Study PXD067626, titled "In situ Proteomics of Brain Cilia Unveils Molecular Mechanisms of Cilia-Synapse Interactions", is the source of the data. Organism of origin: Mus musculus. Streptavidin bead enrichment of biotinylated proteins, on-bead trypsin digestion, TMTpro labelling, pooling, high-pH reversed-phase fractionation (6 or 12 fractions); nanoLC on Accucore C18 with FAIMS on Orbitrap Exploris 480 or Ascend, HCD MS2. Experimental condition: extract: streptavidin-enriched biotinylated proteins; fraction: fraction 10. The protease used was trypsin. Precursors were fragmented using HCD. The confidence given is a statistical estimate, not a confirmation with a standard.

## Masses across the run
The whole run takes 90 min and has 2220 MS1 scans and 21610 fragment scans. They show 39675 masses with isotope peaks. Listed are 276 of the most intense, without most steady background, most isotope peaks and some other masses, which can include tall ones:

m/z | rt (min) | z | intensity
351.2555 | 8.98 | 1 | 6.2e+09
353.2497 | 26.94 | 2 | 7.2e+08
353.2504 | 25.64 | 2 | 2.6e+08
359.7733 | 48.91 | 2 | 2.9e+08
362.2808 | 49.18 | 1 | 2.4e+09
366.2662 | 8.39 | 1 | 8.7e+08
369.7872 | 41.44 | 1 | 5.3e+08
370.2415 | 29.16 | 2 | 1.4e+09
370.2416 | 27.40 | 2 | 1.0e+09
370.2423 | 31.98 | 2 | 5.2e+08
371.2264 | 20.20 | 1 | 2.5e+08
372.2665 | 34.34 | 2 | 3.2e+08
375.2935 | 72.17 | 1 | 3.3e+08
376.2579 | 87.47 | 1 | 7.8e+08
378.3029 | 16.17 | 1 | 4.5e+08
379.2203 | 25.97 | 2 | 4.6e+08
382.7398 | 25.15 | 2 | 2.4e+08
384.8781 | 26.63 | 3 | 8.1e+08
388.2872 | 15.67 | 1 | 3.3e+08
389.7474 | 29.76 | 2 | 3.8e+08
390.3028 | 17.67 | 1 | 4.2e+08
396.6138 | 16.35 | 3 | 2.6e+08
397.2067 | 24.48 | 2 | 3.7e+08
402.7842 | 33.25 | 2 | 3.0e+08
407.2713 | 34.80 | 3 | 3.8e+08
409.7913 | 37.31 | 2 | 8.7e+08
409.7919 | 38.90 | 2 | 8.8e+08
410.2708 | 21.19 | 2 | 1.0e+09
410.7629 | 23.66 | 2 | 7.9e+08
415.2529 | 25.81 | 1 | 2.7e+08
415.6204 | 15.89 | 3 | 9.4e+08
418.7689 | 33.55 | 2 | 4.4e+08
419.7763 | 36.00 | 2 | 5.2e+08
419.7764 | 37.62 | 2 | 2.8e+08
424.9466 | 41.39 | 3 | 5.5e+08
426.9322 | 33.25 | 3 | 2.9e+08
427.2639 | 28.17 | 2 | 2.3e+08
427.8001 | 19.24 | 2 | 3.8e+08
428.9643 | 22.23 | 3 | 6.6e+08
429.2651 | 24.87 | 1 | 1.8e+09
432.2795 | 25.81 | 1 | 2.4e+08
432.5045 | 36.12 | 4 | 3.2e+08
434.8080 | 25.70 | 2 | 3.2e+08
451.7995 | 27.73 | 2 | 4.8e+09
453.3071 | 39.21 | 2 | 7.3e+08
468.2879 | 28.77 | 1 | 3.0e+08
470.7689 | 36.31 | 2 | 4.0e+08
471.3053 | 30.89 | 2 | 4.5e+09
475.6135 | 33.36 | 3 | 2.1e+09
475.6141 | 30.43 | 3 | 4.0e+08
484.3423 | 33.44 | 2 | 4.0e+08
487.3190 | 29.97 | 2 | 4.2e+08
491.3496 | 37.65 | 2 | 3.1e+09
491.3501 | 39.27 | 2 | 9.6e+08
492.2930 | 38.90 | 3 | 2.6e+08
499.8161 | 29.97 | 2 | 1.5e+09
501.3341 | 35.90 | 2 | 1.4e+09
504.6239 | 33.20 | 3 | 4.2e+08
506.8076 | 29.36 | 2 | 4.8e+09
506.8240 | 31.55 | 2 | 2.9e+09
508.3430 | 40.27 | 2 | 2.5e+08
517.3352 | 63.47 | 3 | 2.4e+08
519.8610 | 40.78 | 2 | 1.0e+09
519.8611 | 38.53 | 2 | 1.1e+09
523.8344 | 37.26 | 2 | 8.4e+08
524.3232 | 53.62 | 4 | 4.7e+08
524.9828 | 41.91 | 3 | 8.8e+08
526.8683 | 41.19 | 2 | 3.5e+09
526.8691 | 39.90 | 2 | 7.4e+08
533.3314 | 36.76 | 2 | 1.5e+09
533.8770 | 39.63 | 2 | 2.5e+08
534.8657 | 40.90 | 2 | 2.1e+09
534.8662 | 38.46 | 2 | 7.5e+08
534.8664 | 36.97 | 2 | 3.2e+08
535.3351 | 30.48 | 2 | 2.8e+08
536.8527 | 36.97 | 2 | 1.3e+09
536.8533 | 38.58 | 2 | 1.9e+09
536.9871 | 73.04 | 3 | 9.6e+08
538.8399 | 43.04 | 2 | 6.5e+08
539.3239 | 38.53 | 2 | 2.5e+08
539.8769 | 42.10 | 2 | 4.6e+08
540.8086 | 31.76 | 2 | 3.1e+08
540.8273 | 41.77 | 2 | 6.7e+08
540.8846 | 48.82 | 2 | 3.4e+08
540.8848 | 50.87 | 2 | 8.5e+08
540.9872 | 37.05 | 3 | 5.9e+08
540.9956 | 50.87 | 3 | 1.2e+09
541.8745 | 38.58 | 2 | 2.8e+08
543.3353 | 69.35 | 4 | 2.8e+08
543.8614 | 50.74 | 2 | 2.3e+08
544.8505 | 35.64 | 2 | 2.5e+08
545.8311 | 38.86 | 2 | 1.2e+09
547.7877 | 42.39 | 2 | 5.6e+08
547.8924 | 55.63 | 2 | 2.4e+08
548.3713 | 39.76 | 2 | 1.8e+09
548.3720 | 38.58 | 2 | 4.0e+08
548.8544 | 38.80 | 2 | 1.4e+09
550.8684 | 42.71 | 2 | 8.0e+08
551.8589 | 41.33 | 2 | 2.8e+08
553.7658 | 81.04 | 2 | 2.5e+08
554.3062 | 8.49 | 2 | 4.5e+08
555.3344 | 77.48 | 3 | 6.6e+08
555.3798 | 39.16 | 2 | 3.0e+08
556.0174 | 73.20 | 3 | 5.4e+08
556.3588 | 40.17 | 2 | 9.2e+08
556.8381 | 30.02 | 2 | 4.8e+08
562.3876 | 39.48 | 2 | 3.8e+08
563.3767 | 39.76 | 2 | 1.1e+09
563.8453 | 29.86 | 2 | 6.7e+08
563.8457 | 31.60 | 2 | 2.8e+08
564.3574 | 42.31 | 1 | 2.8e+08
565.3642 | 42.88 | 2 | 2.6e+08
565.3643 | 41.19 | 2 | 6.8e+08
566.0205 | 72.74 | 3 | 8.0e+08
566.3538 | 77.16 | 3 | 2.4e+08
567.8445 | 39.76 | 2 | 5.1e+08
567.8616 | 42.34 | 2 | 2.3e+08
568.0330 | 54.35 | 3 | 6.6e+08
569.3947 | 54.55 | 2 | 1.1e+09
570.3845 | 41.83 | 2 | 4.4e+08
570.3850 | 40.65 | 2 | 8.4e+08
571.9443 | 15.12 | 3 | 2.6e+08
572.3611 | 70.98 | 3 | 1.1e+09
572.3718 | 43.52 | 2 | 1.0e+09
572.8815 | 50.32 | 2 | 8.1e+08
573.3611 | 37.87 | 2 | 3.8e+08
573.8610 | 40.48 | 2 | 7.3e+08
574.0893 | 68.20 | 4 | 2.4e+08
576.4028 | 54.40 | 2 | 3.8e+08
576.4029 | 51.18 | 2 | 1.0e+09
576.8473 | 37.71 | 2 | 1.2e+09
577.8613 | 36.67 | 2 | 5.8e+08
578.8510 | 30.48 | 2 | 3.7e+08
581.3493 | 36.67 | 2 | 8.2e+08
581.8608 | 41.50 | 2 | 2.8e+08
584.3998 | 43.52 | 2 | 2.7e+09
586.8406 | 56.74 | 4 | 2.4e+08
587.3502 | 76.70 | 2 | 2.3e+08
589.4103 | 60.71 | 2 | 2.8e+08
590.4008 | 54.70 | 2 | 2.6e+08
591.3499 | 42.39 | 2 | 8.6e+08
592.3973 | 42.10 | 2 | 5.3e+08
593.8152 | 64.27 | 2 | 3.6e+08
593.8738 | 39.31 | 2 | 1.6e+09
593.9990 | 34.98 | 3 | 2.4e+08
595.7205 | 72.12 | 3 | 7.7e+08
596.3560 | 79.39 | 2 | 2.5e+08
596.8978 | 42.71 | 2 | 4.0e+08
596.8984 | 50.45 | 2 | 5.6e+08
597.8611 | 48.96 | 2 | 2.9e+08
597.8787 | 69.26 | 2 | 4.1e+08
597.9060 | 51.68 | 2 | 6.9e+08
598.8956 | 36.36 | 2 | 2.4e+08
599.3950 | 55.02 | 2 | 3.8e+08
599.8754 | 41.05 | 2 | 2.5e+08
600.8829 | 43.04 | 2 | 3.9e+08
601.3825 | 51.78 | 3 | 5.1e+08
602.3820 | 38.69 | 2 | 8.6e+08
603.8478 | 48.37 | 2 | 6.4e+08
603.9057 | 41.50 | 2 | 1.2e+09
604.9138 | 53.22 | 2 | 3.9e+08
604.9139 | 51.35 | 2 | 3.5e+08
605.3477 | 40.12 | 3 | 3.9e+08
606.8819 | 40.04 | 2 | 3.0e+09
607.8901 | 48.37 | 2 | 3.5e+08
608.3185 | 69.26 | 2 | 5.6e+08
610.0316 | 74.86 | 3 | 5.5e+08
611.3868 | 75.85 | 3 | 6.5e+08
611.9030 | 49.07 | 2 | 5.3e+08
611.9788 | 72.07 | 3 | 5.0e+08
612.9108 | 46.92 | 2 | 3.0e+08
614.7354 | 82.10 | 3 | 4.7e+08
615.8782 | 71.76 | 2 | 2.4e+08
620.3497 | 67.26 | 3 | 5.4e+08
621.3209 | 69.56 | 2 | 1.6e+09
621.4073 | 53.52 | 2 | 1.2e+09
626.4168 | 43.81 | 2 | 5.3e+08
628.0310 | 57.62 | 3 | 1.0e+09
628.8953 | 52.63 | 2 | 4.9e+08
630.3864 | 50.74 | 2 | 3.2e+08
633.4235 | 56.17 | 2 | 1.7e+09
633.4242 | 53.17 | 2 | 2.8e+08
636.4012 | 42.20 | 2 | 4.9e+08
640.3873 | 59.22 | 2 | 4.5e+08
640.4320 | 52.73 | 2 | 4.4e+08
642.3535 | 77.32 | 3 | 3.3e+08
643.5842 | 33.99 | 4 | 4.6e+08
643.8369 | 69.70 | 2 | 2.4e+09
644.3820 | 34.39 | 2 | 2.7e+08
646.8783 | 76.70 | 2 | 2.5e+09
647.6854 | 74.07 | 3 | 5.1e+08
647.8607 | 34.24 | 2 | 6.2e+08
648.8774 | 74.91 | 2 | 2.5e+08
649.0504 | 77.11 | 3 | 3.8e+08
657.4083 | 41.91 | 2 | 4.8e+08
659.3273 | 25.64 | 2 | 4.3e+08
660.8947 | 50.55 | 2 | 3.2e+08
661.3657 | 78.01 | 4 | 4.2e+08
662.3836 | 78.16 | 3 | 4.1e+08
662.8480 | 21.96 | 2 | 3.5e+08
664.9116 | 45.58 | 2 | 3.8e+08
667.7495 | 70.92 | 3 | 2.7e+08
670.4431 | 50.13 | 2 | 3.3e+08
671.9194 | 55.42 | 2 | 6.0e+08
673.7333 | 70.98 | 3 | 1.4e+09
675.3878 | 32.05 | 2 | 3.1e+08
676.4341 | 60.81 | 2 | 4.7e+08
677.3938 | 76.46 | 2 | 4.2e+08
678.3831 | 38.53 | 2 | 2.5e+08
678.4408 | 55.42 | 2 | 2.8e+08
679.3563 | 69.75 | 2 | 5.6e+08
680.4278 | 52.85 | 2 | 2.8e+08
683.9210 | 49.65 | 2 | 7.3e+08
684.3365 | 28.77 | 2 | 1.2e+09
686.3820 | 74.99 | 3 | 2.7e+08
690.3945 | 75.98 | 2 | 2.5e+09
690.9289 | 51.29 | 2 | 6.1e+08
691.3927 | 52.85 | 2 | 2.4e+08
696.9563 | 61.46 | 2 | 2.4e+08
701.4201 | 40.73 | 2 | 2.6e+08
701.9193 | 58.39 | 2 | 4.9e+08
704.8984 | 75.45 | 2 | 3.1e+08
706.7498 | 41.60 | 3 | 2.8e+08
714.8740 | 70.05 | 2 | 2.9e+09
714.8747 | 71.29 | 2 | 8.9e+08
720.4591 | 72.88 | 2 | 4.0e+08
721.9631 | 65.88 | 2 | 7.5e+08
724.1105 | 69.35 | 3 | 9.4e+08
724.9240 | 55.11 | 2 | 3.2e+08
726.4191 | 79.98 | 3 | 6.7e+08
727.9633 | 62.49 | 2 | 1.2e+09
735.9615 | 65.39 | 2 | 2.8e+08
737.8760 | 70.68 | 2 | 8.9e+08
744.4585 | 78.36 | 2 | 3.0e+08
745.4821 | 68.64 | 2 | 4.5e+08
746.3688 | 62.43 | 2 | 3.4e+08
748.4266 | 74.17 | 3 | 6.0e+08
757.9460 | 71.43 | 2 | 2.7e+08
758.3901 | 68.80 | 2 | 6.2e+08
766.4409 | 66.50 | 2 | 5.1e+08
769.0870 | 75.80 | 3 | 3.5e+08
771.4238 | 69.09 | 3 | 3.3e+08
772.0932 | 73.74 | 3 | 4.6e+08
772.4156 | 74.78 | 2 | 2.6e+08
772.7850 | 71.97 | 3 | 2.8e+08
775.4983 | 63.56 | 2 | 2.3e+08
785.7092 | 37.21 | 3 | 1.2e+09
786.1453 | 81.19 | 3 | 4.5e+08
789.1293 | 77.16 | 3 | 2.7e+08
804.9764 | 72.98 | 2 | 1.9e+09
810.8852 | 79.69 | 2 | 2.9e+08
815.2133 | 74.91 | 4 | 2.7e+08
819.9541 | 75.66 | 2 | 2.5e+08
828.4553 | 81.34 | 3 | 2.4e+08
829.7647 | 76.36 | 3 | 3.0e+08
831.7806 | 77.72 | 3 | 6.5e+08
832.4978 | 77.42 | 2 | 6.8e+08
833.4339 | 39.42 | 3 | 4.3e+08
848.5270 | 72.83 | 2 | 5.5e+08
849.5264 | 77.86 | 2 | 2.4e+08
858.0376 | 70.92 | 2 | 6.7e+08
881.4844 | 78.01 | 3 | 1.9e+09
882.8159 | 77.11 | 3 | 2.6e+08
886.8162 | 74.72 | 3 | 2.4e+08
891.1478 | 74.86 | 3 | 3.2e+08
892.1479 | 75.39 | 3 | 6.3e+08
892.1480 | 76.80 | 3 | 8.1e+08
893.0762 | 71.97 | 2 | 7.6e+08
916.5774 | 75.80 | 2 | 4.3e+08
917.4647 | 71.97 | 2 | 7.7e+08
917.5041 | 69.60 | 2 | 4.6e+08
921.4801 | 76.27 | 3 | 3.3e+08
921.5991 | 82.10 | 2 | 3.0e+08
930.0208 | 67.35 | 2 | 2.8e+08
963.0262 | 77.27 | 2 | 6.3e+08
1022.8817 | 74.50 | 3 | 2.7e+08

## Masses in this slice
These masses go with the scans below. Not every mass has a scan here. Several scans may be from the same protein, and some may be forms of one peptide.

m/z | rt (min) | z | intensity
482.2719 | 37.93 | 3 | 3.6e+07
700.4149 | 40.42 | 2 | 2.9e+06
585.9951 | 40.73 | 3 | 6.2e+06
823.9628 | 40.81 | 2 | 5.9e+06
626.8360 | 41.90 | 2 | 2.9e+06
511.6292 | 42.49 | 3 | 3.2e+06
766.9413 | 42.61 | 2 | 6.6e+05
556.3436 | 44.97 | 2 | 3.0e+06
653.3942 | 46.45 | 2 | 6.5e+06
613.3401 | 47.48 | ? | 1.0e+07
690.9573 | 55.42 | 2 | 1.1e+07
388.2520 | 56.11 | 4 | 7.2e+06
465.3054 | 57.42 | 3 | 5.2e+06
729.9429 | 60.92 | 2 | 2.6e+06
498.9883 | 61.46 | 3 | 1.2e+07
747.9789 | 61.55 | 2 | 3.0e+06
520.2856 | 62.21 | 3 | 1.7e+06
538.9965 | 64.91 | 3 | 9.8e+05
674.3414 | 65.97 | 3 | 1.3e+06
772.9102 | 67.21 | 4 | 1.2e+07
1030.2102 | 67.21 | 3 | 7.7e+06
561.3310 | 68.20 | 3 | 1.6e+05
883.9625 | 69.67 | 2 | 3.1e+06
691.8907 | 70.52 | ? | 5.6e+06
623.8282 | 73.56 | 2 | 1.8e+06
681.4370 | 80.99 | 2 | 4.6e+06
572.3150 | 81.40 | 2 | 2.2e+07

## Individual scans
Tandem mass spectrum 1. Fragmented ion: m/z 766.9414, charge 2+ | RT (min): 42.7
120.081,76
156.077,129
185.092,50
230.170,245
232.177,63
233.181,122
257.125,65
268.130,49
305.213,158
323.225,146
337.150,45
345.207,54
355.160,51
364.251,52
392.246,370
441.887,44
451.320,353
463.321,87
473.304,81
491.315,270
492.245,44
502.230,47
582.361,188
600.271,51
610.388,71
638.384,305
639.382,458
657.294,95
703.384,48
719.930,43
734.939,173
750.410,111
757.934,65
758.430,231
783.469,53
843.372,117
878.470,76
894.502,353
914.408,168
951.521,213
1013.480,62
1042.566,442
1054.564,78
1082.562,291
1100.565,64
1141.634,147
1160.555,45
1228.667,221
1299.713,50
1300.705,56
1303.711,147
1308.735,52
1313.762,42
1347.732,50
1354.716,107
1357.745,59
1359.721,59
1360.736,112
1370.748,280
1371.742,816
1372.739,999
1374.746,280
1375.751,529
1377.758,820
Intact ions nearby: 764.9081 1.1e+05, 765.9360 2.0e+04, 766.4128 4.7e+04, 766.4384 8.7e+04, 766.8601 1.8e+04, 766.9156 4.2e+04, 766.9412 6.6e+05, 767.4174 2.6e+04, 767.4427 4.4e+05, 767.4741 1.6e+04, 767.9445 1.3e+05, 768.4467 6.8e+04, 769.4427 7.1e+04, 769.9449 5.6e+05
Ion assignments:
y_1 451.320
y_2 582.361
y_3 639.382
y_6 1042.566
y_7 1141.634
b_1 392.246
b_2 491.315
b_3 638.384
b_5 894.502
b_6 951.521
b_7 1082.562
y_4-NH3 750.410
y_5-NH3 878.470
b_2-H2O 473.304
a_1 364.251
a_2 463.321
a_3 610.388
a_7 1054.564
prec-H2O 2+ 757.934
prec-NH3 2+ 758.430
Imm-F 120.081
tag ion 305.213
Possible peptides:
1. (+304.21)-SVFQQGMK(+304.21), 99%

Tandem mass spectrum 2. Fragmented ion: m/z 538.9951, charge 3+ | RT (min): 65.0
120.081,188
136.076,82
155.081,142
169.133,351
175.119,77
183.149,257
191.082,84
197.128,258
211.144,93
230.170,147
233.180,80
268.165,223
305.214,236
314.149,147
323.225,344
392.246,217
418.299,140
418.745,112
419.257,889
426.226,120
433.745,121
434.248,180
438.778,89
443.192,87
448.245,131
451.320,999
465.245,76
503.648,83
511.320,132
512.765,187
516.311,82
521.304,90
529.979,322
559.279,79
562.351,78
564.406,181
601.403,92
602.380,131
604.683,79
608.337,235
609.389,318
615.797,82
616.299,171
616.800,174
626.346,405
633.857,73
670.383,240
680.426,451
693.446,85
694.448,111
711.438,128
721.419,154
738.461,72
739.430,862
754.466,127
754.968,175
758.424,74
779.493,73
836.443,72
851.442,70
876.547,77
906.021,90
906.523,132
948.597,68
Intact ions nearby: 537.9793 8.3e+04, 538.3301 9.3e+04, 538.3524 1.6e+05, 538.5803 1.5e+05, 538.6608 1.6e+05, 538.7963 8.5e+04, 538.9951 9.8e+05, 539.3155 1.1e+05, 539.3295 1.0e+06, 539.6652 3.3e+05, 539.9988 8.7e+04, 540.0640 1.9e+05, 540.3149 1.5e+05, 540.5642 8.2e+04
Ion assignments:
y_1 451.320
y_3 609.389
y_4 680.426
y_5 779.493
y_6 876.547
y_6 2+ 438.778
b_1 392.246
b_3 626.346
b_4 739.430
b_2-H2O 521.304
b_3-H2O 608.337
b_4-H2O 721.419
a_2 511.320
a_4 711.438
int PVA 268.165
Imm-F 120.081
tag ion 305.214
Possible peptides:
1. (+304.21)-SFSIPVAASK(+304.21), 99%

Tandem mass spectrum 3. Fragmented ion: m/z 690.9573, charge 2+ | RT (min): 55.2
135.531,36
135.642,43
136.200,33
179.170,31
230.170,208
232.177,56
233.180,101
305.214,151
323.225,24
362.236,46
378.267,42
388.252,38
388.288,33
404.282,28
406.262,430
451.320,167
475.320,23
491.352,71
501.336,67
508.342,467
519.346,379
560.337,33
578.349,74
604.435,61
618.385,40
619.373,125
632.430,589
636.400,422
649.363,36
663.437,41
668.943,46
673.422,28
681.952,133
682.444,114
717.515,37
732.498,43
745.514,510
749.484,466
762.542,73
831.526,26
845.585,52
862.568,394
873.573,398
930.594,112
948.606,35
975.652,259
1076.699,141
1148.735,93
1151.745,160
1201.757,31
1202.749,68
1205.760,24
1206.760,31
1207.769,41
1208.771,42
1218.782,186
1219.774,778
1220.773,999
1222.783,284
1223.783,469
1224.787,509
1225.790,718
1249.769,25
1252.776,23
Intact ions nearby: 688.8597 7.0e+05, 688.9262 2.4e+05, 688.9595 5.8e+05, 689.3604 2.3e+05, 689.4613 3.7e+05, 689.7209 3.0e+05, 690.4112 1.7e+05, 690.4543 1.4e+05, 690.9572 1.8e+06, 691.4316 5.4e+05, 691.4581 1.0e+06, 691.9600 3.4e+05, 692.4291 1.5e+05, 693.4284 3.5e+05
Ion assignments:
y_1 451.320
y_2 508.342
y_3 636.400
y_4 749.484
y_5 862.568
y_6 975.652
b_1 406.262
b_2 519.346
b_3 632.430
b_4 745.514
b_5 873.573
b_6 930.594
y_3-H2O 618.385
y_3-NH3 619.373
b_2-H2O 501.336
a_1 378.267
a_2 491.352
a_3 604.435
a_4 717.515
prec-H2O 2+ 681.952
prec-NH3 2+ 682.444
tag ion 305.214
Possible peptides:
1. (+304.21)-TILLQGK(+304.21), 99%

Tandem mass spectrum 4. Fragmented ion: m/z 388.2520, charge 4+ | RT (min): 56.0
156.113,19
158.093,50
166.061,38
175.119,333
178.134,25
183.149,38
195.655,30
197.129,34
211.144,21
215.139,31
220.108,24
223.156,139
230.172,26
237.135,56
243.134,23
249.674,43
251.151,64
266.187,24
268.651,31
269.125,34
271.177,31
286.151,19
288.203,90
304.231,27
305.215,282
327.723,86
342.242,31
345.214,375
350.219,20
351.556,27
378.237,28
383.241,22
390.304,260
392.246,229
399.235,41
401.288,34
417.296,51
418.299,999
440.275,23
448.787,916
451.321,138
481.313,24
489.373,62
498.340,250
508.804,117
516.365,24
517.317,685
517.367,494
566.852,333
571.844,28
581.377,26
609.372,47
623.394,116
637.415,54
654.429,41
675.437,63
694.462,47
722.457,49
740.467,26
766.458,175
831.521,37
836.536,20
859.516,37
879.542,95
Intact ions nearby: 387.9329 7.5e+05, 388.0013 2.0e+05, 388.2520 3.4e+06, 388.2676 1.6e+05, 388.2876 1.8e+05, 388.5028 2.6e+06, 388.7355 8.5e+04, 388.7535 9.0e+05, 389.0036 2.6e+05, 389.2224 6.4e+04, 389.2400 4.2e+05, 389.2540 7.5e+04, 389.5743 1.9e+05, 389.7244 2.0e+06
Ion assignments:
y_1 175.119
y_2 288.203
y_3 401.288
y_4 498.340
y_4 2+ 249.674
y_5 2+ 327.723
y_6 2+ 392.246
y_8 2+ 517.317
y_8 3+ 345.214
y_9 2+ 566.852
y_9 3+ 378.237
b_1 418.299
b_2 517.367
b_3 654.429
b_6 3+ 351.556
y_1-NH3 158.093
y_2-NH3 271.177
y_4-NH3 481.313
y_5-NH3 637.415
y_6-NH3 766.458
y_6-H2O 2+ 383.241
y_7-NH3 879.542
y_7-NH3 2+ 440.275
y_8-NH3 2+ 508.804
a_1 390.304
a_2 489.373
int PI-CO 183.149
int PI 211.144
int IE-CO 215.139
int HI-CO 223.156
int VH 237.135
int IE 243.134
int HI 251.151
int ER 286.151
int VHI 350.219
int IER 399.235
tag ion 305.215
Possible peptides:
1. (+304.21)-LVHIERPILR, 99%

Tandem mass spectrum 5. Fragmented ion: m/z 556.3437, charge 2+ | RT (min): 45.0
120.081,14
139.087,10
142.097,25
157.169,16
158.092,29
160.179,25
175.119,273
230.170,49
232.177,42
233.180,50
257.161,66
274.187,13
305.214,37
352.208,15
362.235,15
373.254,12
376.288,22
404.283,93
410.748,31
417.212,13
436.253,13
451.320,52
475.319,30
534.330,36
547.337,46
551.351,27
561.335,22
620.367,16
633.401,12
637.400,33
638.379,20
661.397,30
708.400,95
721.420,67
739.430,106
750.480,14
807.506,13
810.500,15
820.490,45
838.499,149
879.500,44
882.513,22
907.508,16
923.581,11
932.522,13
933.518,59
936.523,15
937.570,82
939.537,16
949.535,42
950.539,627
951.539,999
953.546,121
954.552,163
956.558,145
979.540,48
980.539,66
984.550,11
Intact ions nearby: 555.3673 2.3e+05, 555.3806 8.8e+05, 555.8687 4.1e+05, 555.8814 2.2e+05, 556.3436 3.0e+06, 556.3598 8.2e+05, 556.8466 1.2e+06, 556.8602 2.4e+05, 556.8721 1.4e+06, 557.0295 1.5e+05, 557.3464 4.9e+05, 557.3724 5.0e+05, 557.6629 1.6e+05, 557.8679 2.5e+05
Ion assignments:
y_1 175.119
y_2 274.187
y_3 373.254
y_5 561.335
y_6 708.400
b_1 404.283
b_2 551.351
b_3 638.379
b_4 739.430
b_5 838.499
b_6 937.570
y_1-NH3 158.092
y_2-NH3 257.161
b_3-H2O 620.367
b_4-H2O 721.420
b_5-H2O 820.490
a_1 376.288
a_5 810.500
prec-H2O 2+ 547.337
Imm-F 120.081
tag ion 305.214
Possible peptides:
1. (+304.21)-VFSTVVR, 99%

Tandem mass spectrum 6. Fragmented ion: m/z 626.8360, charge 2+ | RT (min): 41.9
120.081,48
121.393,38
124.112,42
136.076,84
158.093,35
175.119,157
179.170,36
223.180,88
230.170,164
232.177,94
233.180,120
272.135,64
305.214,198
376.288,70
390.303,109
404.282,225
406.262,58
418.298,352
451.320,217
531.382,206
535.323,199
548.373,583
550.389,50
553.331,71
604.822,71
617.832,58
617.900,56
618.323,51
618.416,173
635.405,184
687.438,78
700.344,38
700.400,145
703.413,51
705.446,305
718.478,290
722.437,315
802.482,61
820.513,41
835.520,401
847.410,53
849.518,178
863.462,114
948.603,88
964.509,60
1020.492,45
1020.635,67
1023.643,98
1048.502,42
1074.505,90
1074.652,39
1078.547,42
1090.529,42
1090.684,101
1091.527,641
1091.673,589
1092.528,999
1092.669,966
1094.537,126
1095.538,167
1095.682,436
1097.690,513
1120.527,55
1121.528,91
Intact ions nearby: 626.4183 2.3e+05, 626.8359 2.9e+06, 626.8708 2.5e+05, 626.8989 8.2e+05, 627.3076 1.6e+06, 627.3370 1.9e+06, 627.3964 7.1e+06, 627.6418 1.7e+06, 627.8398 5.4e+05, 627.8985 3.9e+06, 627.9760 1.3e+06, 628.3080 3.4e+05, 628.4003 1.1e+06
Ion assignments:
y_1 175.119
y_5 700.344
y_6 847.410
b_1 406.262
b_2 553.331
b_3 700.400
b_4 863.462
b_5 964.509
b_6 1078.547
y_1-NH3 158.093
y_2-NH3 272.135
b_2-H2O 535.323
prec-H2O 2+ 617.832
prec-NH3 2+ 618.323
Imm-F 120.081
Imm-Y 136.076
tag ion 305.214
Possible peptides:
1. (+304.21)-TFFYTNR, 90%

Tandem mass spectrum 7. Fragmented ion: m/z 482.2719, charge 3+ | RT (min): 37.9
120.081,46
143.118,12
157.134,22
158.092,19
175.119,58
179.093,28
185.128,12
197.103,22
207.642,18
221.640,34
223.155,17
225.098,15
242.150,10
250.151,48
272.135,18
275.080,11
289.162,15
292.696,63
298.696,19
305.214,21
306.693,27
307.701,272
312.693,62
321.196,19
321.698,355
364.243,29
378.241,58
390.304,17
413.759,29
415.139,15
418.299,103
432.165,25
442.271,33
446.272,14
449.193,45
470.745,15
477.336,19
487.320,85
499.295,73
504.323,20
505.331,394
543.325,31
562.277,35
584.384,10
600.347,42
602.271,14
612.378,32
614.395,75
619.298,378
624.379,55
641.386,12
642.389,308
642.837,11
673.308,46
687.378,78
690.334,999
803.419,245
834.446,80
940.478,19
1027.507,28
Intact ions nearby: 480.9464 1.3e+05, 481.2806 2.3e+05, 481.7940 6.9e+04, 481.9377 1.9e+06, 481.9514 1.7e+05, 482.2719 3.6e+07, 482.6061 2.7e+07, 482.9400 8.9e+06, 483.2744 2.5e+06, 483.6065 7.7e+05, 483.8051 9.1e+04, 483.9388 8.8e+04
Ion assignments:
y_1 175.119
y_2 289.162
y_3 449.193
y_3 2+ 225.098
y_4 562.277
y_5 619.298
y_6 690.334
y_7 803.419
y_8 940.478
y_8 2+ 470.745
y_9 1027.507
b_1 418.299
b_2 505.331
b_3 642.389
b_3 2+ 321.698
b_4 2+ 378.241
b_5 2+ 413.759
b_6 2+ 442.271
y_1-NH3 158.092
y_2-NH3 272.135
y_3-NH3 432.165
y_5-NH3 602.271
y_6-NH3 673.308
b_2-H2O 487.320
b_3-H2O 624.379
b_3-H2O 2+ 312.693
a_1 390.304
a_2 477.336
a_3 614.395
int IA-CO 157.134
int IA 185.128
int IAG 242.150
int C(+57.02)N 275.080
tag ion 305.214
Possible peptides:
1. (+304.21)-LSHIAGLC(+57.02)NR, 99%

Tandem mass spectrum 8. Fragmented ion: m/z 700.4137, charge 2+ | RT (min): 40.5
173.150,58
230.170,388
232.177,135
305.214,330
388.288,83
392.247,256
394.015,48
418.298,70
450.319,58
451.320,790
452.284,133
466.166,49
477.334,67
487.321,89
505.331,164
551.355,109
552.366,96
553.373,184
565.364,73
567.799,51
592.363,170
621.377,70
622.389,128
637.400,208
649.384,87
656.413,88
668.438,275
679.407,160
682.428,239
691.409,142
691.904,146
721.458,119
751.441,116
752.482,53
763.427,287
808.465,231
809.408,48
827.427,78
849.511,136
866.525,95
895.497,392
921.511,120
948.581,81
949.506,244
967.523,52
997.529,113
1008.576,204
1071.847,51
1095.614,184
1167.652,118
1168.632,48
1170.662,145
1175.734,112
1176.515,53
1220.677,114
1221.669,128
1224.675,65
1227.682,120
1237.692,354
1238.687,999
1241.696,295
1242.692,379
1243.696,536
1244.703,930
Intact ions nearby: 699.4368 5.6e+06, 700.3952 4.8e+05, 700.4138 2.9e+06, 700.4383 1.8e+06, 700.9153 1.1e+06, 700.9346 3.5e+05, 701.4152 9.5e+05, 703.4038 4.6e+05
Ion assignments:
y_1 451.320
y_2 637.400
y_3 751.441
y_4 808.465
y_5 895.497
y_6 1008.576
b_1 392.247
b_2 505.331
b_3 592.363
b_4 649.384
b_5 763.427
b_6 949.506
b_2-H2O 487.321
a_2 477.334
a_6 921.511
prec-H2O 2+ 691.409
prec-NH3 2+ 691.904
tag ion 305.214
Possible peptides:
1. (+304.21)-SISGNWK(+304.21), 99%

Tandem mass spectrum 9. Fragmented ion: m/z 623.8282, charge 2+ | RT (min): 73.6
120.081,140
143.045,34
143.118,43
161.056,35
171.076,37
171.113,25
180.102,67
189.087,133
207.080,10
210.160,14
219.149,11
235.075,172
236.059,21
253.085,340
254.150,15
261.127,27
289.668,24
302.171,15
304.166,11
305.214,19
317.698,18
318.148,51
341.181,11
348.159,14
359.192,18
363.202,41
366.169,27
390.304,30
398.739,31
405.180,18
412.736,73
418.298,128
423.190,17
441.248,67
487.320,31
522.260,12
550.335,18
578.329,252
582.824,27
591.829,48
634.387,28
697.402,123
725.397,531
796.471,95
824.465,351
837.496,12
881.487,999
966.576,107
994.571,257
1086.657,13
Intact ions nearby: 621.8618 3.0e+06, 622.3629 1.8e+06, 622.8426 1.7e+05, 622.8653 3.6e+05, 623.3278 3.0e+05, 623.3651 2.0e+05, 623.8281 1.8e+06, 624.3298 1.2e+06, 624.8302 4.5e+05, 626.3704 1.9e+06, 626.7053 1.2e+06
Ion assignments:
y_2 253.085
y_3 366.169
y_4 423.190
y_5 522.260
b_1 418.298
b_2 578.329
b_3 725.397
b_4 824.465
b_5 881.487
b_6 994.571
y_2-CH4SO 189.087
y_2-H2O 235.075
y_3-CH4SO 302.171
y_3-H2O 348.159
y_4-CH4SO 359.192
y_4-H2O 405.180
a_1 390.304
a_2 550.335
a_3 697.402
a_4 796.471
a_6 966.576
prec-CH4SO 2+ 591.829
int GL-CO 143.118
int GL 171.113
int LM(+15.99) 261.127
int FVG 304.166
int GLM(+15.99) 318.148
Imm-F 120.081
tag ion 305.214
Possible peptides:
1. (+304.21)-LC(+57.02)FVGLM(+15.99)S, 99%

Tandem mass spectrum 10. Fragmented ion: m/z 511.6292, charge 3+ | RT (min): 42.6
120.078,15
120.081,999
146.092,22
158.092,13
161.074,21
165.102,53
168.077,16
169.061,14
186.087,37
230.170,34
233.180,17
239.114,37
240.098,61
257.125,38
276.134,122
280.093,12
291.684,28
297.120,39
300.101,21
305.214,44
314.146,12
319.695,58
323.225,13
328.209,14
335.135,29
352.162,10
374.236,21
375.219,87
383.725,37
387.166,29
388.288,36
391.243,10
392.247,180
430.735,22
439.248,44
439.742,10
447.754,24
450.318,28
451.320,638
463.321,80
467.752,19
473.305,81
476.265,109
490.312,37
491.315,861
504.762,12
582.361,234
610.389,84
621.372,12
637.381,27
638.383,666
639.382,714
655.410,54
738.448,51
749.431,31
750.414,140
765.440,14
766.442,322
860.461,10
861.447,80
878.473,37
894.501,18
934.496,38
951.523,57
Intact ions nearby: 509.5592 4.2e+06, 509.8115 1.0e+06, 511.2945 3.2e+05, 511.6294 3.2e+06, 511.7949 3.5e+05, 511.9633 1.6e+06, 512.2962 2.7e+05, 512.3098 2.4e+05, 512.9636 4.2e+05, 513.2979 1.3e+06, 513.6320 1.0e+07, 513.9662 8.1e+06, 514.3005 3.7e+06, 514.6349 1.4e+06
The same neutral mass as scan 1, at another charge and at about the same time. The peaks in common include scan 1's b_1, b_2, b_3, b_5, b_6, y_1, y_2 and y_3.
Ion assignments:
y_1 451.320
y_2 582.361
y_2 2+ 291.684
y_3 639.382
b_1 392.247
b_2 491.315
b_3 638.383
b_4 766.442
b_5 894.501
b_6 951.523
y_3-H2O 621.372
y_4-H2O 749.431
y_4-NH3 750.414
y_5-NH3 878.473
y_5-NH3 2+ 439.742
b_2-H2O 473.305
b_6-NH3 934.496
a_2 463.321
a_3 610.389
a_4 738.448
int QG-CO 158.092
int QG 186.087
int QQ 257.125
int FQ 276.134
int QQG 314.146
Imm-F 120.081
tag ion 305.214
Possible peptides:
1. (+304.21)-SVFQQGMK(+304.21), 99%

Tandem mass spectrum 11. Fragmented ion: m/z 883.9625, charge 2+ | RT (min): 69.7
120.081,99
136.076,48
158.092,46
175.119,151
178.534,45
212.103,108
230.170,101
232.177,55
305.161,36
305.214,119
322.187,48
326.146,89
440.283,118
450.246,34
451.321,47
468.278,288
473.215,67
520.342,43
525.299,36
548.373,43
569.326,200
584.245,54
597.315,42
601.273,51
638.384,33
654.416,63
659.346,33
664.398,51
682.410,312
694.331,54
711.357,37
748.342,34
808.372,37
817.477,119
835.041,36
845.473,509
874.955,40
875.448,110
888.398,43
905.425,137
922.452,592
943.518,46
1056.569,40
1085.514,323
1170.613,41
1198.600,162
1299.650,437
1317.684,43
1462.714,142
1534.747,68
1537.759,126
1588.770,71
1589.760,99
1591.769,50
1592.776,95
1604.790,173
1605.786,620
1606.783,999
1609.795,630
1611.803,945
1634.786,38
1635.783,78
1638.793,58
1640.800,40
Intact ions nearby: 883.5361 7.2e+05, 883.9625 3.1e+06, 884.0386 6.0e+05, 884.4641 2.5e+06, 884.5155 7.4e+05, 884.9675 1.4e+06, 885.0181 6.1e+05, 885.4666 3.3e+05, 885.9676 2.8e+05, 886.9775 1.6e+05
Ion assignments:
y_1 175.119
y_2 322.187
y_3 450.246
y_4 597.315
y_5 711.357
y_7 922.452
y_8 1085.514
y_9 1198.600
y_10 1299.650
b_1 468.278
b_2 569.326
b_3 682.410
b_4 845.473
b_6 1056.569
b_7 1170.613
b_8 1317.684
y_1-NH3 158.092
y_2-NH3 305.161
y_5-NH3 694.331
y_6-NH3 808.372
y_7-NH3 905.425
b_3-H2O 664.398
a_1 440.283
a_3 654.416
a_4 817.477
prec-H2O 2+ 874.955
prec-NH3 2+ 875.448
int PN 212.103
int PNN 326.146
int PNNF 473.215
int PNNFQ 601.273
int PNNFQF 748.342
Imm-F 120.081
Imm-Y 136.076
tag ion 305.214
Possible peptides:
1. (+304.21)-YTLYPNNFQFR, 99%

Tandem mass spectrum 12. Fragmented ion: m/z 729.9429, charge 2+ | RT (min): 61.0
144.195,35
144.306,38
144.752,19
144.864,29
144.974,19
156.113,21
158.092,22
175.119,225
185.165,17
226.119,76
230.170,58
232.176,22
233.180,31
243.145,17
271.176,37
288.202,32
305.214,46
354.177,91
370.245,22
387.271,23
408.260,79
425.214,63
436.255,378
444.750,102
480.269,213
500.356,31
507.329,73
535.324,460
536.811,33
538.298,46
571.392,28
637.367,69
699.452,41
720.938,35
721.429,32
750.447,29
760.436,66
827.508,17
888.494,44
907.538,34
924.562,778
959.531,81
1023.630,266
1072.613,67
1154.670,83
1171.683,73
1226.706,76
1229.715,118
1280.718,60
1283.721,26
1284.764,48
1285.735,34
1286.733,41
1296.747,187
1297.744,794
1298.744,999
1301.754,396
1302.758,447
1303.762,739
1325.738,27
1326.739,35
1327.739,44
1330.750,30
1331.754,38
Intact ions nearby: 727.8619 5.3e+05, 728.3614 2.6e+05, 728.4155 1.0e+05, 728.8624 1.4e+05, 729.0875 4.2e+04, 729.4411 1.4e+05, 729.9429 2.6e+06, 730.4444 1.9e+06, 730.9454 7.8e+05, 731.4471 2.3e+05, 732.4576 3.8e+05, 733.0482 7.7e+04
Ion assignments:
y_1 175.119
y_2 288.202
y_3 387.271
y_4 500.356
y_5 571.392
y_6 699.452
y_7 827.508
y_8 924.562
y_9 1023.630
b_1 436.255
b_2 535.324
b_4 760.436
b_5 888.494
b_6 959.531
b_7 1072.613
b_8 1171.683
b_9 1284.764
y_1-NH3 158.092
y_2-NH3 271.176
y_3-NH3 370.245
y_8-NH3 907.538
a_1 408.260
a_2 507.329
prec-H2O 2+ 720.938
prec-NH3 2+ 721.429
int PQQ 354.177
int PQQA 425.214
int PQQAL 538.298
int PQQALV 637.367
tag ion 305.214
Possible peptides:
1. (+304.21)-MVPQQALVIR, 99%

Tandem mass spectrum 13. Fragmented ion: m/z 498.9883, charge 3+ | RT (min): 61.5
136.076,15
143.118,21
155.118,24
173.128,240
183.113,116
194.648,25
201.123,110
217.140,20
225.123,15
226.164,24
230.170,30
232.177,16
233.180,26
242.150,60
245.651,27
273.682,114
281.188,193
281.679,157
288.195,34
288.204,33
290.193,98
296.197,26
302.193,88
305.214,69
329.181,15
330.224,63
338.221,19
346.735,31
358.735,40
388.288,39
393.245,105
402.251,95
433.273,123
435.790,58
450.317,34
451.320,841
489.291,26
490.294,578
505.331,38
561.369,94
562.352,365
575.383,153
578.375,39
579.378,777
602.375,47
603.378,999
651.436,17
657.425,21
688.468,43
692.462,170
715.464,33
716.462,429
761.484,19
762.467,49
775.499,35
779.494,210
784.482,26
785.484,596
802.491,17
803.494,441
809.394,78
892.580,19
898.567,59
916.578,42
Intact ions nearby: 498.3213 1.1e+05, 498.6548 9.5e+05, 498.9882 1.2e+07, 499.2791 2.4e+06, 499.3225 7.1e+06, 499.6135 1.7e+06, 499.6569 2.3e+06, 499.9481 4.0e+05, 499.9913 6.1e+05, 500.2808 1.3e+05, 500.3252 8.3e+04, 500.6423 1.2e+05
Ion assignments:
y_1 451.320
y_1 2+ 226.164
y_2 579.378
y_2 2+ 290.193
y_3 692.462
y_3 2+ 346.735
y_4 779.494
y_5 892.580
b_1 433.273
b_2 490.294
b_3 603.378
b_4 716.462
b_5 803.494
b_6 916.578
y_2-H2O 561.369
y_2-NH3 562.352
y_2-NH3 2+ 281.679
y_3-NH3 2+ 338.221
y_4-H2O 761.484
y_4-NH3 762.467
b_5-H2O 785.484
b_6-H2O 898.567
a_3 575.383
a_4 688.468
a_5 775.499
int LS-CO 173.128
int LS-H2O 183.113
int LS 201.123
int LQ 242.150
int SLQ 329.181
tag ion 305.214
Possible peptides:
1. (+304.21)-QGLLSLQK(+304.21), 99%

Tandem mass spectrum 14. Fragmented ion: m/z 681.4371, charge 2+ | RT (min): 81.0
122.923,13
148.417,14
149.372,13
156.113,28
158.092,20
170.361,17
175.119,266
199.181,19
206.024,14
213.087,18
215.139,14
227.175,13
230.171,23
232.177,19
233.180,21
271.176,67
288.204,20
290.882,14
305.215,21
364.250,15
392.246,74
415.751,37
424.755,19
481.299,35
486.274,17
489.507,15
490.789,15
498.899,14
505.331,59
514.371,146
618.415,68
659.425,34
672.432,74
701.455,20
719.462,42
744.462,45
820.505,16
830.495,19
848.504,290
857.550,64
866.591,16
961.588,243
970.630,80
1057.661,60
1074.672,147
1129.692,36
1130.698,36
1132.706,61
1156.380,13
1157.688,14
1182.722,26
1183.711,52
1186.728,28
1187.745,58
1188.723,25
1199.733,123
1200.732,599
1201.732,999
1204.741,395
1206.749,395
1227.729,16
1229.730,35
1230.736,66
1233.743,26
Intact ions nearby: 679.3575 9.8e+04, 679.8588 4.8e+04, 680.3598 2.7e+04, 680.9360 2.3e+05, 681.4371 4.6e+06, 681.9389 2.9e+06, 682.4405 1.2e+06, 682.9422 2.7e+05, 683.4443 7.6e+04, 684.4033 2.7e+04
Ion assignments:
y_1 175.119
y_2 288.204
y_4 514.371
y_6 744.462
y_7 857.550
y_8 970.630
b_1 392.246
b_2 505.331
b_3 618.415
b_4 719.462
b_5 848.504
b_6 961.588
b_7 1074.672
y_1-NH3 158.092
y_2-NH3 271.176
b_4-H2O 701.455
b_5-H2O 830.495
a_1 364.250
a_5 820.505
prec-H2O 2+ 672.432
tag ion 305.215
Possible peptides:
1. (+304.21)-SLLTELILR, 99%

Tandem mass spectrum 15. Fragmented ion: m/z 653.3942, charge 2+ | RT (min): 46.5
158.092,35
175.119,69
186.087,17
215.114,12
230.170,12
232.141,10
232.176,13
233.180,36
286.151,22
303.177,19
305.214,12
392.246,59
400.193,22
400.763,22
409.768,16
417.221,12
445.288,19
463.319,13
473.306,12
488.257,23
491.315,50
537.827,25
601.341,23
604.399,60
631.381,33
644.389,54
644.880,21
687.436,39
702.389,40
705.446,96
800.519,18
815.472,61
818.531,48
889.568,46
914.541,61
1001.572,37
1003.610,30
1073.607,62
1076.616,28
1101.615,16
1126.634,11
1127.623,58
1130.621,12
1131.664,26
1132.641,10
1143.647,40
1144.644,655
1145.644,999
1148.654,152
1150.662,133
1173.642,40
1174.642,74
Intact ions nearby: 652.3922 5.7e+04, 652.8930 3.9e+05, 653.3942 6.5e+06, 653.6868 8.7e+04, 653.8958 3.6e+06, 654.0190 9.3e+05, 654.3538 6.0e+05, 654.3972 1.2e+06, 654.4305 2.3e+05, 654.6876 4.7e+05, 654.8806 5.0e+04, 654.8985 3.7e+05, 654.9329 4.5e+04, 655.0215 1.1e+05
Ion assignments:
y_1 175.119
y_2 232.141
y_3 303.177
y_4 417.221
y_5 488.257
y_6 601.341
y_7 702.389
y_8 815.472
y_9 914.541
b_1 392.246
b_2 491.315
b_3 604.399
b_4 705.446
b_5 818.531
b_6 889.568
b_7 1003.610
b_9 1131.664
y_1-NH3 158.092
y_2-NH3 215.114
y_3-NH3 286.151
y_4-NH3 400.193
b_2-H2O 473.306
b_4-H2O 687.436
b_5-H2O 800.519
a_2 463.319
prec-H2O 2+ 644.389
prec-NH3 2+ 644.880
tag ion 305.214
Possible peptides:
1. (+304.21)-SVLTLANAGR, 99%

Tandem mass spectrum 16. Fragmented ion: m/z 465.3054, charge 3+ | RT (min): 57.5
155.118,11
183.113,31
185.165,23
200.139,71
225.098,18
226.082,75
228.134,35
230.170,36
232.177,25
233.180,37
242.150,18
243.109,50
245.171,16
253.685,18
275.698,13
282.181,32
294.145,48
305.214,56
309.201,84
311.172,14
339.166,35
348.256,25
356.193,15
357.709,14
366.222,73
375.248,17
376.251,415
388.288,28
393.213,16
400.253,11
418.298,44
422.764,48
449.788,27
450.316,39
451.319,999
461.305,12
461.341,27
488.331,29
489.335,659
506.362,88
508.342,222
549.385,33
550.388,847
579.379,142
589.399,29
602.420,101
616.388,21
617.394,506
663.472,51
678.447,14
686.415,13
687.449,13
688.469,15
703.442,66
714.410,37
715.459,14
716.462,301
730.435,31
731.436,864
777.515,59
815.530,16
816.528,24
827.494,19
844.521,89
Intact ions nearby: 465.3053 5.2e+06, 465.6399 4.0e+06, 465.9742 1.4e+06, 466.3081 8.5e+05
Ion assignments:
y_1 451.319
y_2 508.342
y_3 579.379
y_4 678.447
b_1 418.298
b_2 489.335
b_3 602.420
b_4 716.462
b_5 815.530
a_2 461.341
a_4 688.469
int VAG 228.134
tag ion 305.214
Possible peptides:
1. (+304.21)-IALNVAGK(+304.21), 99%

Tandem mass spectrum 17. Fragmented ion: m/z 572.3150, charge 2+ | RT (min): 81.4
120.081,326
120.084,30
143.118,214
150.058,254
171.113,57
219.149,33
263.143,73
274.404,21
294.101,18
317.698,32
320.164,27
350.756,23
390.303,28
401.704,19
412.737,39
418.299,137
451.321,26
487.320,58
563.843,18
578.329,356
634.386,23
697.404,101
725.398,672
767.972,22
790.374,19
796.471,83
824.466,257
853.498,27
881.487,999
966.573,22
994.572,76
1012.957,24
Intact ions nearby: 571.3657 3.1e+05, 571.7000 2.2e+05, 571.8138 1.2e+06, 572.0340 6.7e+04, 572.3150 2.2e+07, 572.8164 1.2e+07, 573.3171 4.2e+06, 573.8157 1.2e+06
Compared with scan 9, this peptide measures about 103.03 Da lighter. The peaks in common include scan 9's b_1, b_2, b_3, b_4, b_5 and b_6. Shifted by that mass: that scan's y_2 to 150.058 (y_1 here), y_3 to 263.143 (y_2 here), y_4 to 320.164 (y_3 here).
Ion assignments:
y_1 150.058
y_2 263.143
y_3 320.164
b_1 418.299
b_2 578.329
b_3 725.398
b_4 824.466
b_5 881.487
b_6 994.572
a_1 390.303
a_3 697.404
a_4 796.471
a_5 853.498
a_6 966.573
int GL-CO 143.118
int GL 171.113
Imm-F 120.081
Possible peptides:
1. (+304.21)-LC(+57.02)FVGLM, 99%

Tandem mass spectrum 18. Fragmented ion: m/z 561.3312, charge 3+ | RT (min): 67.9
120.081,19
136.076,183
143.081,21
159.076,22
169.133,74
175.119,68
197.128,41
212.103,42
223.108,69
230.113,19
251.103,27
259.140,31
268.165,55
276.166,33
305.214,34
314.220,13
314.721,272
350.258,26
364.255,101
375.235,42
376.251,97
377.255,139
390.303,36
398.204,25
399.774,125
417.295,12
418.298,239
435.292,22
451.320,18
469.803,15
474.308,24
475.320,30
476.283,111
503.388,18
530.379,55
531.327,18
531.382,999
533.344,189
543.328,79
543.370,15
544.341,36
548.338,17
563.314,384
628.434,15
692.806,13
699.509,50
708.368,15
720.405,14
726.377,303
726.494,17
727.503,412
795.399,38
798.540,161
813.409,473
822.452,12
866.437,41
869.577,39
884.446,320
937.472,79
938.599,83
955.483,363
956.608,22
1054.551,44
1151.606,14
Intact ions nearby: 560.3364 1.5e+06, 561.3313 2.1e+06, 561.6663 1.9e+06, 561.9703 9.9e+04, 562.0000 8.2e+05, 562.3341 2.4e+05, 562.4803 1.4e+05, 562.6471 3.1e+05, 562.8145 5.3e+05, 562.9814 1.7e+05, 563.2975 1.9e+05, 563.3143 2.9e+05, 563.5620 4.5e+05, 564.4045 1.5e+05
Ion assignments:
y_1 175.119
y_2 276.166
y_3 375.235
y_4 476.283
y_5 563.314
y_6 726.377
y_7 813.409
y_8 884.446
y_9 955.483
y_10 1054.551
y_11 1151.606
b_1 418.298
b_2 531.382
b_3 628.434
b_4 727.503
b_5 798.540
b_6 869.577
b_7 956.608
y_2-NH3 259.140
y_6-H2O 708.368
y_7-H2O 795.399
y_7-H2O 2+ 398.204
y_8-H2O 866.437
y_9-H2O 937.472
b_7-H2O 938.599
a_1 390.303
a_2 503.388
a_4 699.509
int AA 143.081
int AS 159.076
int PV-CO 169.133
int PV 197.128
int AAS-H2O 212.103
int SY-CO 223.108
int AAS 230.113
int SY 251.103
int PVA 268.165
Imm-Y 136.076
tag ion 305.214
Possible peptides:
1. (+304.21)-ILPVAASYSTVTR, 99%

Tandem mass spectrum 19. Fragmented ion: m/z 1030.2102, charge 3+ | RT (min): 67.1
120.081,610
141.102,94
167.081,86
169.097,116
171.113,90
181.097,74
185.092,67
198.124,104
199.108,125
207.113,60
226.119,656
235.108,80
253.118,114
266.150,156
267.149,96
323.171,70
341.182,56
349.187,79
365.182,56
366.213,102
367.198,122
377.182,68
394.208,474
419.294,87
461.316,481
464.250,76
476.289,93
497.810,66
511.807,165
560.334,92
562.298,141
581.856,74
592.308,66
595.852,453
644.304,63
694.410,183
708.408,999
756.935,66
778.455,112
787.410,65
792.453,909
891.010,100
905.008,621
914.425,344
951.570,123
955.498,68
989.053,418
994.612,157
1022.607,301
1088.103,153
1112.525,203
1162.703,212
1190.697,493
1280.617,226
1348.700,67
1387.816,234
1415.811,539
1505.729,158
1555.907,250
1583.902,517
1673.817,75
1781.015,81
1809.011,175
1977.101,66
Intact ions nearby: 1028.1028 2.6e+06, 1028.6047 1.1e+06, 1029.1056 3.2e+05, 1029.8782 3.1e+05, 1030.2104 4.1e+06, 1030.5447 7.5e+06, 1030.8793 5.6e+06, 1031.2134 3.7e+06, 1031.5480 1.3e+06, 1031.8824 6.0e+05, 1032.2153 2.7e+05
Ion assignments:
y_2 253.118
y_9 914.425
y_11 1112.525
y_13 1280.617
y_15 1505.729
y_17 1673.817
b_1 461.316
b_6 951.570
b_6 2+ 476.289
b_7 1022.607
b_7 2+ 511.807
b_8 2+ 560.334
b_9 1190.697
b_9 2+ 595.852
b_11 1415.811
b_11 2+ 708.408
b_12 2+ 756.935
b_13 1583.902
b_13 2+ 792.453
b_15 1809.011
b_15 2+ 905.008
b_17 1977.101
b_17 2+ 989.053
b_19 2+ 1088.103
y_2-H2O 235.108
a_7 994.612
a_9 1162.703
a_11 1387.816
a_13 1555.907
a_15 1781.015
int PA-CO 141.102
int PS-H2O 167.081
int PA 169.097
int PT-CO 171.113
int PT-H2O 181.097
int PS 185.092
int PQ-CO 198.124
int PT 199.108
int PQ 226.119
int PPA 266.150
int PQP 323.171
int PSVG 341.182
int PAPT 367.198
int PPAQ 394.208
int PAPTP 464.250
int PPPAQA 562.298
int PQPAPT 592.308
Imm-F 120.081
Possible peptides:
1. (+304.21)-RPPPAQAPAPQPAPQPAPTPSVGSSFFS, 90%

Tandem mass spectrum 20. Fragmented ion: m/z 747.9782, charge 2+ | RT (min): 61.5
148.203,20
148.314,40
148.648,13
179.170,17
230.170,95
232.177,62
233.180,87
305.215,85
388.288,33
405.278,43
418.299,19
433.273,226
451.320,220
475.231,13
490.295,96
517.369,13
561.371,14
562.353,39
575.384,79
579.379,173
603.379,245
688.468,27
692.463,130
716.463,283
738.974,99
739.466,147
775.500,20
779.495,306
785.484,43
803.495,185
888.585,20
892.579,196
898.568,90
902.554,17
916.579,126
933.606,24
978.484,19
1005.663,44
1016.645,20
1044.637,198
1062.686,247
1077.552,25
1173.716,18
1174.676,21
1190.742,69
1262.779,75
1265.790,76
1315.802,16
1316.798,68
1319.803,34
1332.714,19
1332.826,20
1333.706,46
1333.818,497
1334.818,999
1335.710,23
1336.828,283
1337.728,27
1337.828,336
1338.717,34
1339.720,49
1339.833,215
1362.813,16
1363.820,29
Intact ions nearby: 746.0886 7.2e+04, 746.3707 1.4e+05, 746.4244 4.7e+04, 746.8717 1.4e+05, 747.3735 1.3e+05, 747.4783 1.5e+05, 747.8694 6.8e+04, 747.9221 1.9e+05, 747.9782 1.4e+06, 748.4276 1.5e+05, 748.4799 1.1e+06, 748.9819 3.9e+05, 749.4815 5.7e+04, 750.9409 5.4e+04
Same neutral mass as scan 13, at another charge and at about the same time. Recurring here: that scan's b_4, b_5, b_6, y_1, y_2, y_3, y_4 and y_5.
Ion assignments:
y_1 451.320
y_2 579.379
y_3 692.463
y_4 779.495
y_5 892.579
y_6 1005.663
y_7 1062.686
b_1 433.273
b_2 490.295
b_3 603.379
b_4 716.463
b_5 803.495
b_6 916.579
b_7 1044.637
y_2-H2O 561.371
y_2-NH3 562.353
b_5-H2O 785.484
b_6-H2O 898.568
a_1 405.278
a_3 575.384
a_4 688.468
a_5 775.500
a_6 888.585
a_7 1016.645
prec-H2O 2+ 738.974
prec-NH3 2+ 739.466
tag ion 305.215
Possible peptides:
1. (+304.21)-QGLLSLQK(+304.21), 99%

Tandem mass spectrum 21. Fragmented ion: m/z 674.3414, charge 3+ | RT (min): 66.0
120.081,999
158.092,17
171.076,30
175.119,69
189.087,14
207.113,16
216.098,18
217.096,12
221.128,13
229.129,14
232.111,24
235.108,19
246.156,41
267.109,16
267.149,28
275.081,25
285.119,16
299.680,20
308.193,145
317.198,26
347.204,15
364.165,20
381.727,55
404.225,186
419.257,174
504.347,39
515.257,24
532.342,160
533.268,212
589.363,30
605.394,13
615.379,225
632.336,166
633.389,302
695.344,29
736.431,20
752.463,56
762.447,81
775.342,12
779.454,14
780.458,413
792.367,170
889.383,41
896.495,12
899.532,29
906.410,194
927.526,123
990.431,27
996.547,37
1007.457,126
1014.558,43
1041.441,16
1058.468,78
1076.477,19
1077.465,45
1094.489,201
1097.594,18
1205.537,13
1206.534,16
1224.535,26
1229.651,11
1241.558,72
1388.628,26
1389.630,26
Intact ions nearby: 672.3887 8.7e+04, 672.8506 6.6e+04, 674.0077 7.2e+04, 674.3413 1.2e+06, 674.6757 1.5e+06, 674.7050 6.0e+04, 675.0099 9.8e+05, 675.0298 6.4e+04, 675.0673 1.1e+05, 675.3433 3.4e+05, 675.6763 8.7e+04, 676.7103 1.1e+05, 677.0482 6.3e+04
Ion assignments:
y_1 175.119
y_2 246.156
y_3 347.204
y_4 404.225
y_5 533.268
y_6 632.336
y_7 792.367
y_8 906.410
y_9 1007.457
y_10 1094.489
y_11 1241.558
y_12 1388.628
b_1 419.257
b_2 532.342
b_3 633.389
b_4 780.458
b_5 927.526
b_6 1014.558
b_8 1229.651
y_1-NH3 158.092
y_2-NH3 229.129
y_5-H2O 515.257
y_7-NH3 775.342
y_8-NH3 889.383
y_9-NH3 990.431
y_10-H2O 1076.477
y_10-NH3 1077.465
y_11-NH3 1224.535
b_3-H2O 615.379
b_4-H2O 762.447
b_6-H2O 996.547
b_7-H2O 1097.594
a_2 504.347
a_3 605.394
a_4 752.463
a_5 899.532
int ST-H2O 171.076
int ST 189.087
int FS-CO 207.113
int TN 216.098
int FS-H2O 217.096
int FS 235.108
int NC(+57.02) 275.081
Imm-F 120.081
y_12 isotope 1389.630
Possible peptides:
1. (+304.21)-NITFFSTNC(+57.02)VEGTAR, 99%

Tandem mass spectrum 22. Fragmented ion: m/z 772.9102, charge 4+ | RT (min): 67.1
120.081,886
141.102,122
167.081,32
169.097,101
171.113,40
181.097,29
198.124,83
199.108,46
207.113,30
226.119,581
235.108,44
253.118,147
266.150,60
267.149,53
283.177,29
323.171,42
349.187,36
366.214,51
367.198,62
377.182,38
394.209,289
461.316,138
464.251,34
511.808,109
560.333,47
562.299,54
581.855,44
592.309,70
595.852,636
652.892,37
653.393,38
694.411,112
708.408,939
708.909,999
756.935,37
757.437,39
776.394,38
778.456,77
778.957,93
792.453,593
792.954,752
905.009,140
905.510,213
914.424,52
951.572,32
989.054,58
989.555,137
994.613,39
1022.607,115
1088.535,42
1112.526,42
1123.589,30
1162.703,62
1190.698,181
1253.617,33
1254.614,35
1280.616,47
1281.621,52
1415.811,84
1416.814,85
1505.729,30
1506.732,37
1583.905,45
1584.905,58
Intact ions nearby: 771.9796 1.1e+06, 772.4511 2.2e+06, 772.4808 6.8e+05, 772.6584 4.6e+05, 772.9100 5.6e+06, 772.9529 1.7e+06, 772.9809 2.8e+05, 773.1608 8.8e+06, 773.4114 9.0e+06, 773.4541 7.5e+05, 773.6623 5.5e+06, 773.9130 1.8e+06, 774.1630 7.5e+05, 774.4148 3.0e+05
The same neutral mass as scan 19, at another charge and at about the same time. The peaks in common include scan 19's b_13 2+, b_15 2+, b_17 2+, y_2, y_9, y_11, y_13 and y_15.
Ion assignments:
y_2 253.118
y_9 914.424
y_11 1112.526
y_13 1280.616
y_15 1505.729
b_1 461.316
b_6 951.572
b_7 1022.607
b_7 2+ 511.808
b_8 2+ 560.333
b_9 1190.698
b_9 2+ 595.852
b_11 1415.811
b_11 2+ 708.408
b_12 2+ 756.935
b_13 1583.905
b_13 2+ 792.453
b_15 2+ 905.009
b_17 2+ 989.054
y_2-H2O 235.108
a_7 994.613
a_9 1162.703
int PA-CO 141.102
int PA 169.097
int PT-CO 171.113
int PT-H2O 181.097
int PQ-CO 198.124
int PT 199.108
int PQ 226.119
int PPA 266.150
int PQP 323.171
int PAPT 367.198
int PPAQ 394.209
int PAPTP 464.251
int PPPAQA 562.299
int PQPAPT 592.309
Imm-F 120.081
b_11 2+ isotope 708.909
b_12 2+ isotope 757.437
b_13 2+ isotope 792.954
b_15 2+ isotope 905.510
y_13 isotope 1281.621
b_11 isotope 1416.814
y_15 isotope 1506.732
b_13 isotope 1584.905
Possible peptides:
1. (+304.21)-RPPPAQAPAPQPAPQPAPTPSVGSSFFS, 90%

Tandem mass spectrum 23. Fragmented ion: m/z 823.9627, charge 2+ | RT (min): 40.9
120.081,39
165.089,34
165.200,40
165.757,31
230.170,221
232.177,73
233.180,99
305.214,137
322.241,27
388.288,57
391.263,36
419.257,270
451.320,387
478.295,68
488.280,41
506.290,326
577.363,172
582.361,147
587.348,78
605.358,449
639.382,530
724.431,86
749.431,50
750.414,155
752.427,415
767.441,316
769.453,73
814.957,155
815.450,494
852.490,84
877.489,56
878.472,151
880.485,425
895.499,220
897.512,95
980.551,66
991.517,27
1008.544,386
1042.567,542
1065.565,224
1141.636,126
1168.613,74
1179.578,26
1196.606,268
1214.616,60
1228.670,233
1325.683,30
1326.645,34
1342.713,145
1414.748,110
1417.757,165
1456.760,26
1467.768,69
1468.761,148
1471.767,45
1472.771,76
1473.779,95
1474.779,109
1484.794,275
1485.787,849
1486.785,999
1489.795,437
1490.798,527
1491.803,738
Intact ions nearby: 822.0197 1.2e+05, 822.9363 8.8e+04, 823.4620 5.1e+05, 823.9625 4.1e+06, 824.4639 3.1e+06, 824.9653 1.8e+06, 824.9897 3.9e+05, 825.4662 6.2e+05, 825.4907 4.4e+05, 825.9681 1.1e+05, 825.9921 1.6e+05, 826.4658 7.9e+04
Against scan 1, this peptide measures about 114.04 Da heavier. The peaks in common include that scan's y_1, y_2, y_3, y_6 and y_7. Moved by the same mass: scan 1's b_1 to 506.290 (b_2 here), b_2 to 605.358 (b_3 here), b_3 to 752.427 (b_4 here), b_5 to 1008.544 (b_6 here), b_6 to 1065.565 (b_7 here).
Ion assignments:
y_1 451.320
y_2 582.361
y_3 639.382
y_4 767.441
y_5 895.499
y_6 1042.567
y_7 1141.636
y_8 1228.670
b_1 419.257
b_2 506.290
b_3 605.358
b_4 752.427
b_5 880.485
b_6 1008.544
b_7 1065.565
b_8 1196.606
y_4-H2O 749.431
y_4-NH3 750.414
y_5-NH3 878.472
b_2-H2O 488.280
b_3-H2O 587.348
b_6-NH3 991.517
b_8-NH3 1179.578
a_1 391.263
a_2 478.295
a_3 577.363
a_4 724.431
a_5 852.490
a_6 980.551
a_8 1168.613
prec-H2O 2+ 814.957
prec-NH3 2+ 815.450
Imm-F 120.081
tag ion 305.214
Possible peptides:
1. (+304.21)-NSVFQQGMK(+304.21), 99%

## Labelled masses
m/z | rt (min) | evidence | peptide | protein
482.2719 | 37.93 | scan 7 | (+304.21)-LSHIAGLC(+57.02)NR | Atp1a3
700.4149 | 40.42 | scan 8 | (+304.21)-SISGNWK(+304.21) | Syn2 (or a close relative)
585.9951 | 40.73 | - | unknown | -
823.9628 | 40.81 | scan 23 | (+304.21)-NSVFQQGMK(+304.21) | Atp1a3 (or a close relative)
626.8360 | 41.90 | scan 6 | (+304.21)-TFFYTNR | Smg1
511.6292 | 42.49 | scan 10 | (+304.21)-SVFQQGMK(+304.21) | Atp1a3 (or a close relative)
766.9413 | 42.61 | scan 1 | (+304.21)-SVFQQGMK(+304.21) | Atp1a3 (or a close relative)
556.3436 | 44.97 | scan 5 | (+304.21)-VFSTVVR | Smg1
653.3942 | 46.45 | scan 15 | (+304.21)-SVLTLANAGR | Smg1
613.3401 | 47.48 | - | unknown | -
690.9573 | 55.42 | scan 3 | (+304.21)-TILLQGK(+304.21) | Atp1a3
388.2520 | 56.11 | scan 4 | (+304.21)-LVHIERPILR | Dnpep
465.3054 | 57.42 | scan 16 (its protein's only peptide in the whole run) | (+304.21)-IALNVAGK(+304.21) | Tbc1d23 (rests on one peptide)
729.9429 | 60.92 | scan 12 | (+304.21)-MVPQQALVIR | Atp1a3 (or a close relative)
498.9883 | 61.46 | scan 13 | (+304.21)-QGLLSLQK(+304.21) | Tubgcp2
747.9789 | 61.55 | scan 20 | (+304.21)-QGLLSLQK(+304.21) | Tubgcp2
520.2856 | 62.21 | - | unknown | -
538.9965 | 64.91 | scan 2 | (+304.21)-SFSIPVAASK(+304.21) | Tubgcp2
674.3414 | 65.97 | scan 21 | (+304.21)-NITFFSTNC(+57.02)VEGTAR | Atp1a3
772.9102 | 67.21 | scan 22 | (+304.21)-RPPPAQAPAPQPAPQPAPTPSVGSSFFS | Syn2
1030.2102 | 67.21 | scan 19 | (+304.21)-RPPPAQAPAPQPAPQPAPTPSVGSSFFS | Syn2
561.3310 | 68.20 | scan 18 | (+304.21)-ILPVAASYSTVTR | Tubgcp2
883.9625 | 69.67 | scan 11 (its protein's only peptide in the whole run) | (+304.21)-YTLYPNNFQFR | Hexa (rests on one peptide)
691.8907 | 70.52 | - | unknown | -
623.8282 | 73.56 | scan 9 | (+304.21)-LC(+57.02)FVGLM(+15.99)S | Atp1a3 (or a close relative)
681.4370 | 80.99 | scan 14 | (+304.21)-SLLTELILR | Dnpep
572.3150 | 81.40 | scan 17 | (+304.21)-LC(+57.02)FVGLM | Atp1a3 (or a close relative)

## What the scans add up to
- Scans 1, 3, 7, 9, 10, 12, 17, 21 and 23: 8 peptides of Sodium/potassium-transporting ATPase subunit alpha-3 (Atp1a3, Q6PIC6). These scans cover residues 154-163, 231-245, 411-420, 510-516, 573-580 and 932-940 of its 1013 residues. 5 of the peptides could also come from a close relative.
- Scans 2, 13, 18 and 20: 3 peptides of Gamma-tubulin complex component 2 (Tubgcp2, Q921G8). These scans cover residues 119-128, 263-275 and 316-323 of its 905 residues.
- Scans 4 and 14: 2 peptides of Aspartyl aminopeptidase (Dnpep, Q9Z2W0). These scans cover residues 152-161 and 311-319 of its 473 residues.
- Scans 5, 6 and 15: 3 peptides of Serine/threonine-protein kinase SMG1 (Smg1, Q8BKX6). These scans cover residues 402-408, 1012-1018 and 1143-1152 of its 3658 residues.
- Scans 8, 19 and 22: 2 peptides of Synapsin-2 (Syn2, Q64332). These scans cover residues 59-86 and 331-337 of its 586 residues. 1 of the peptides could also come from a close relative.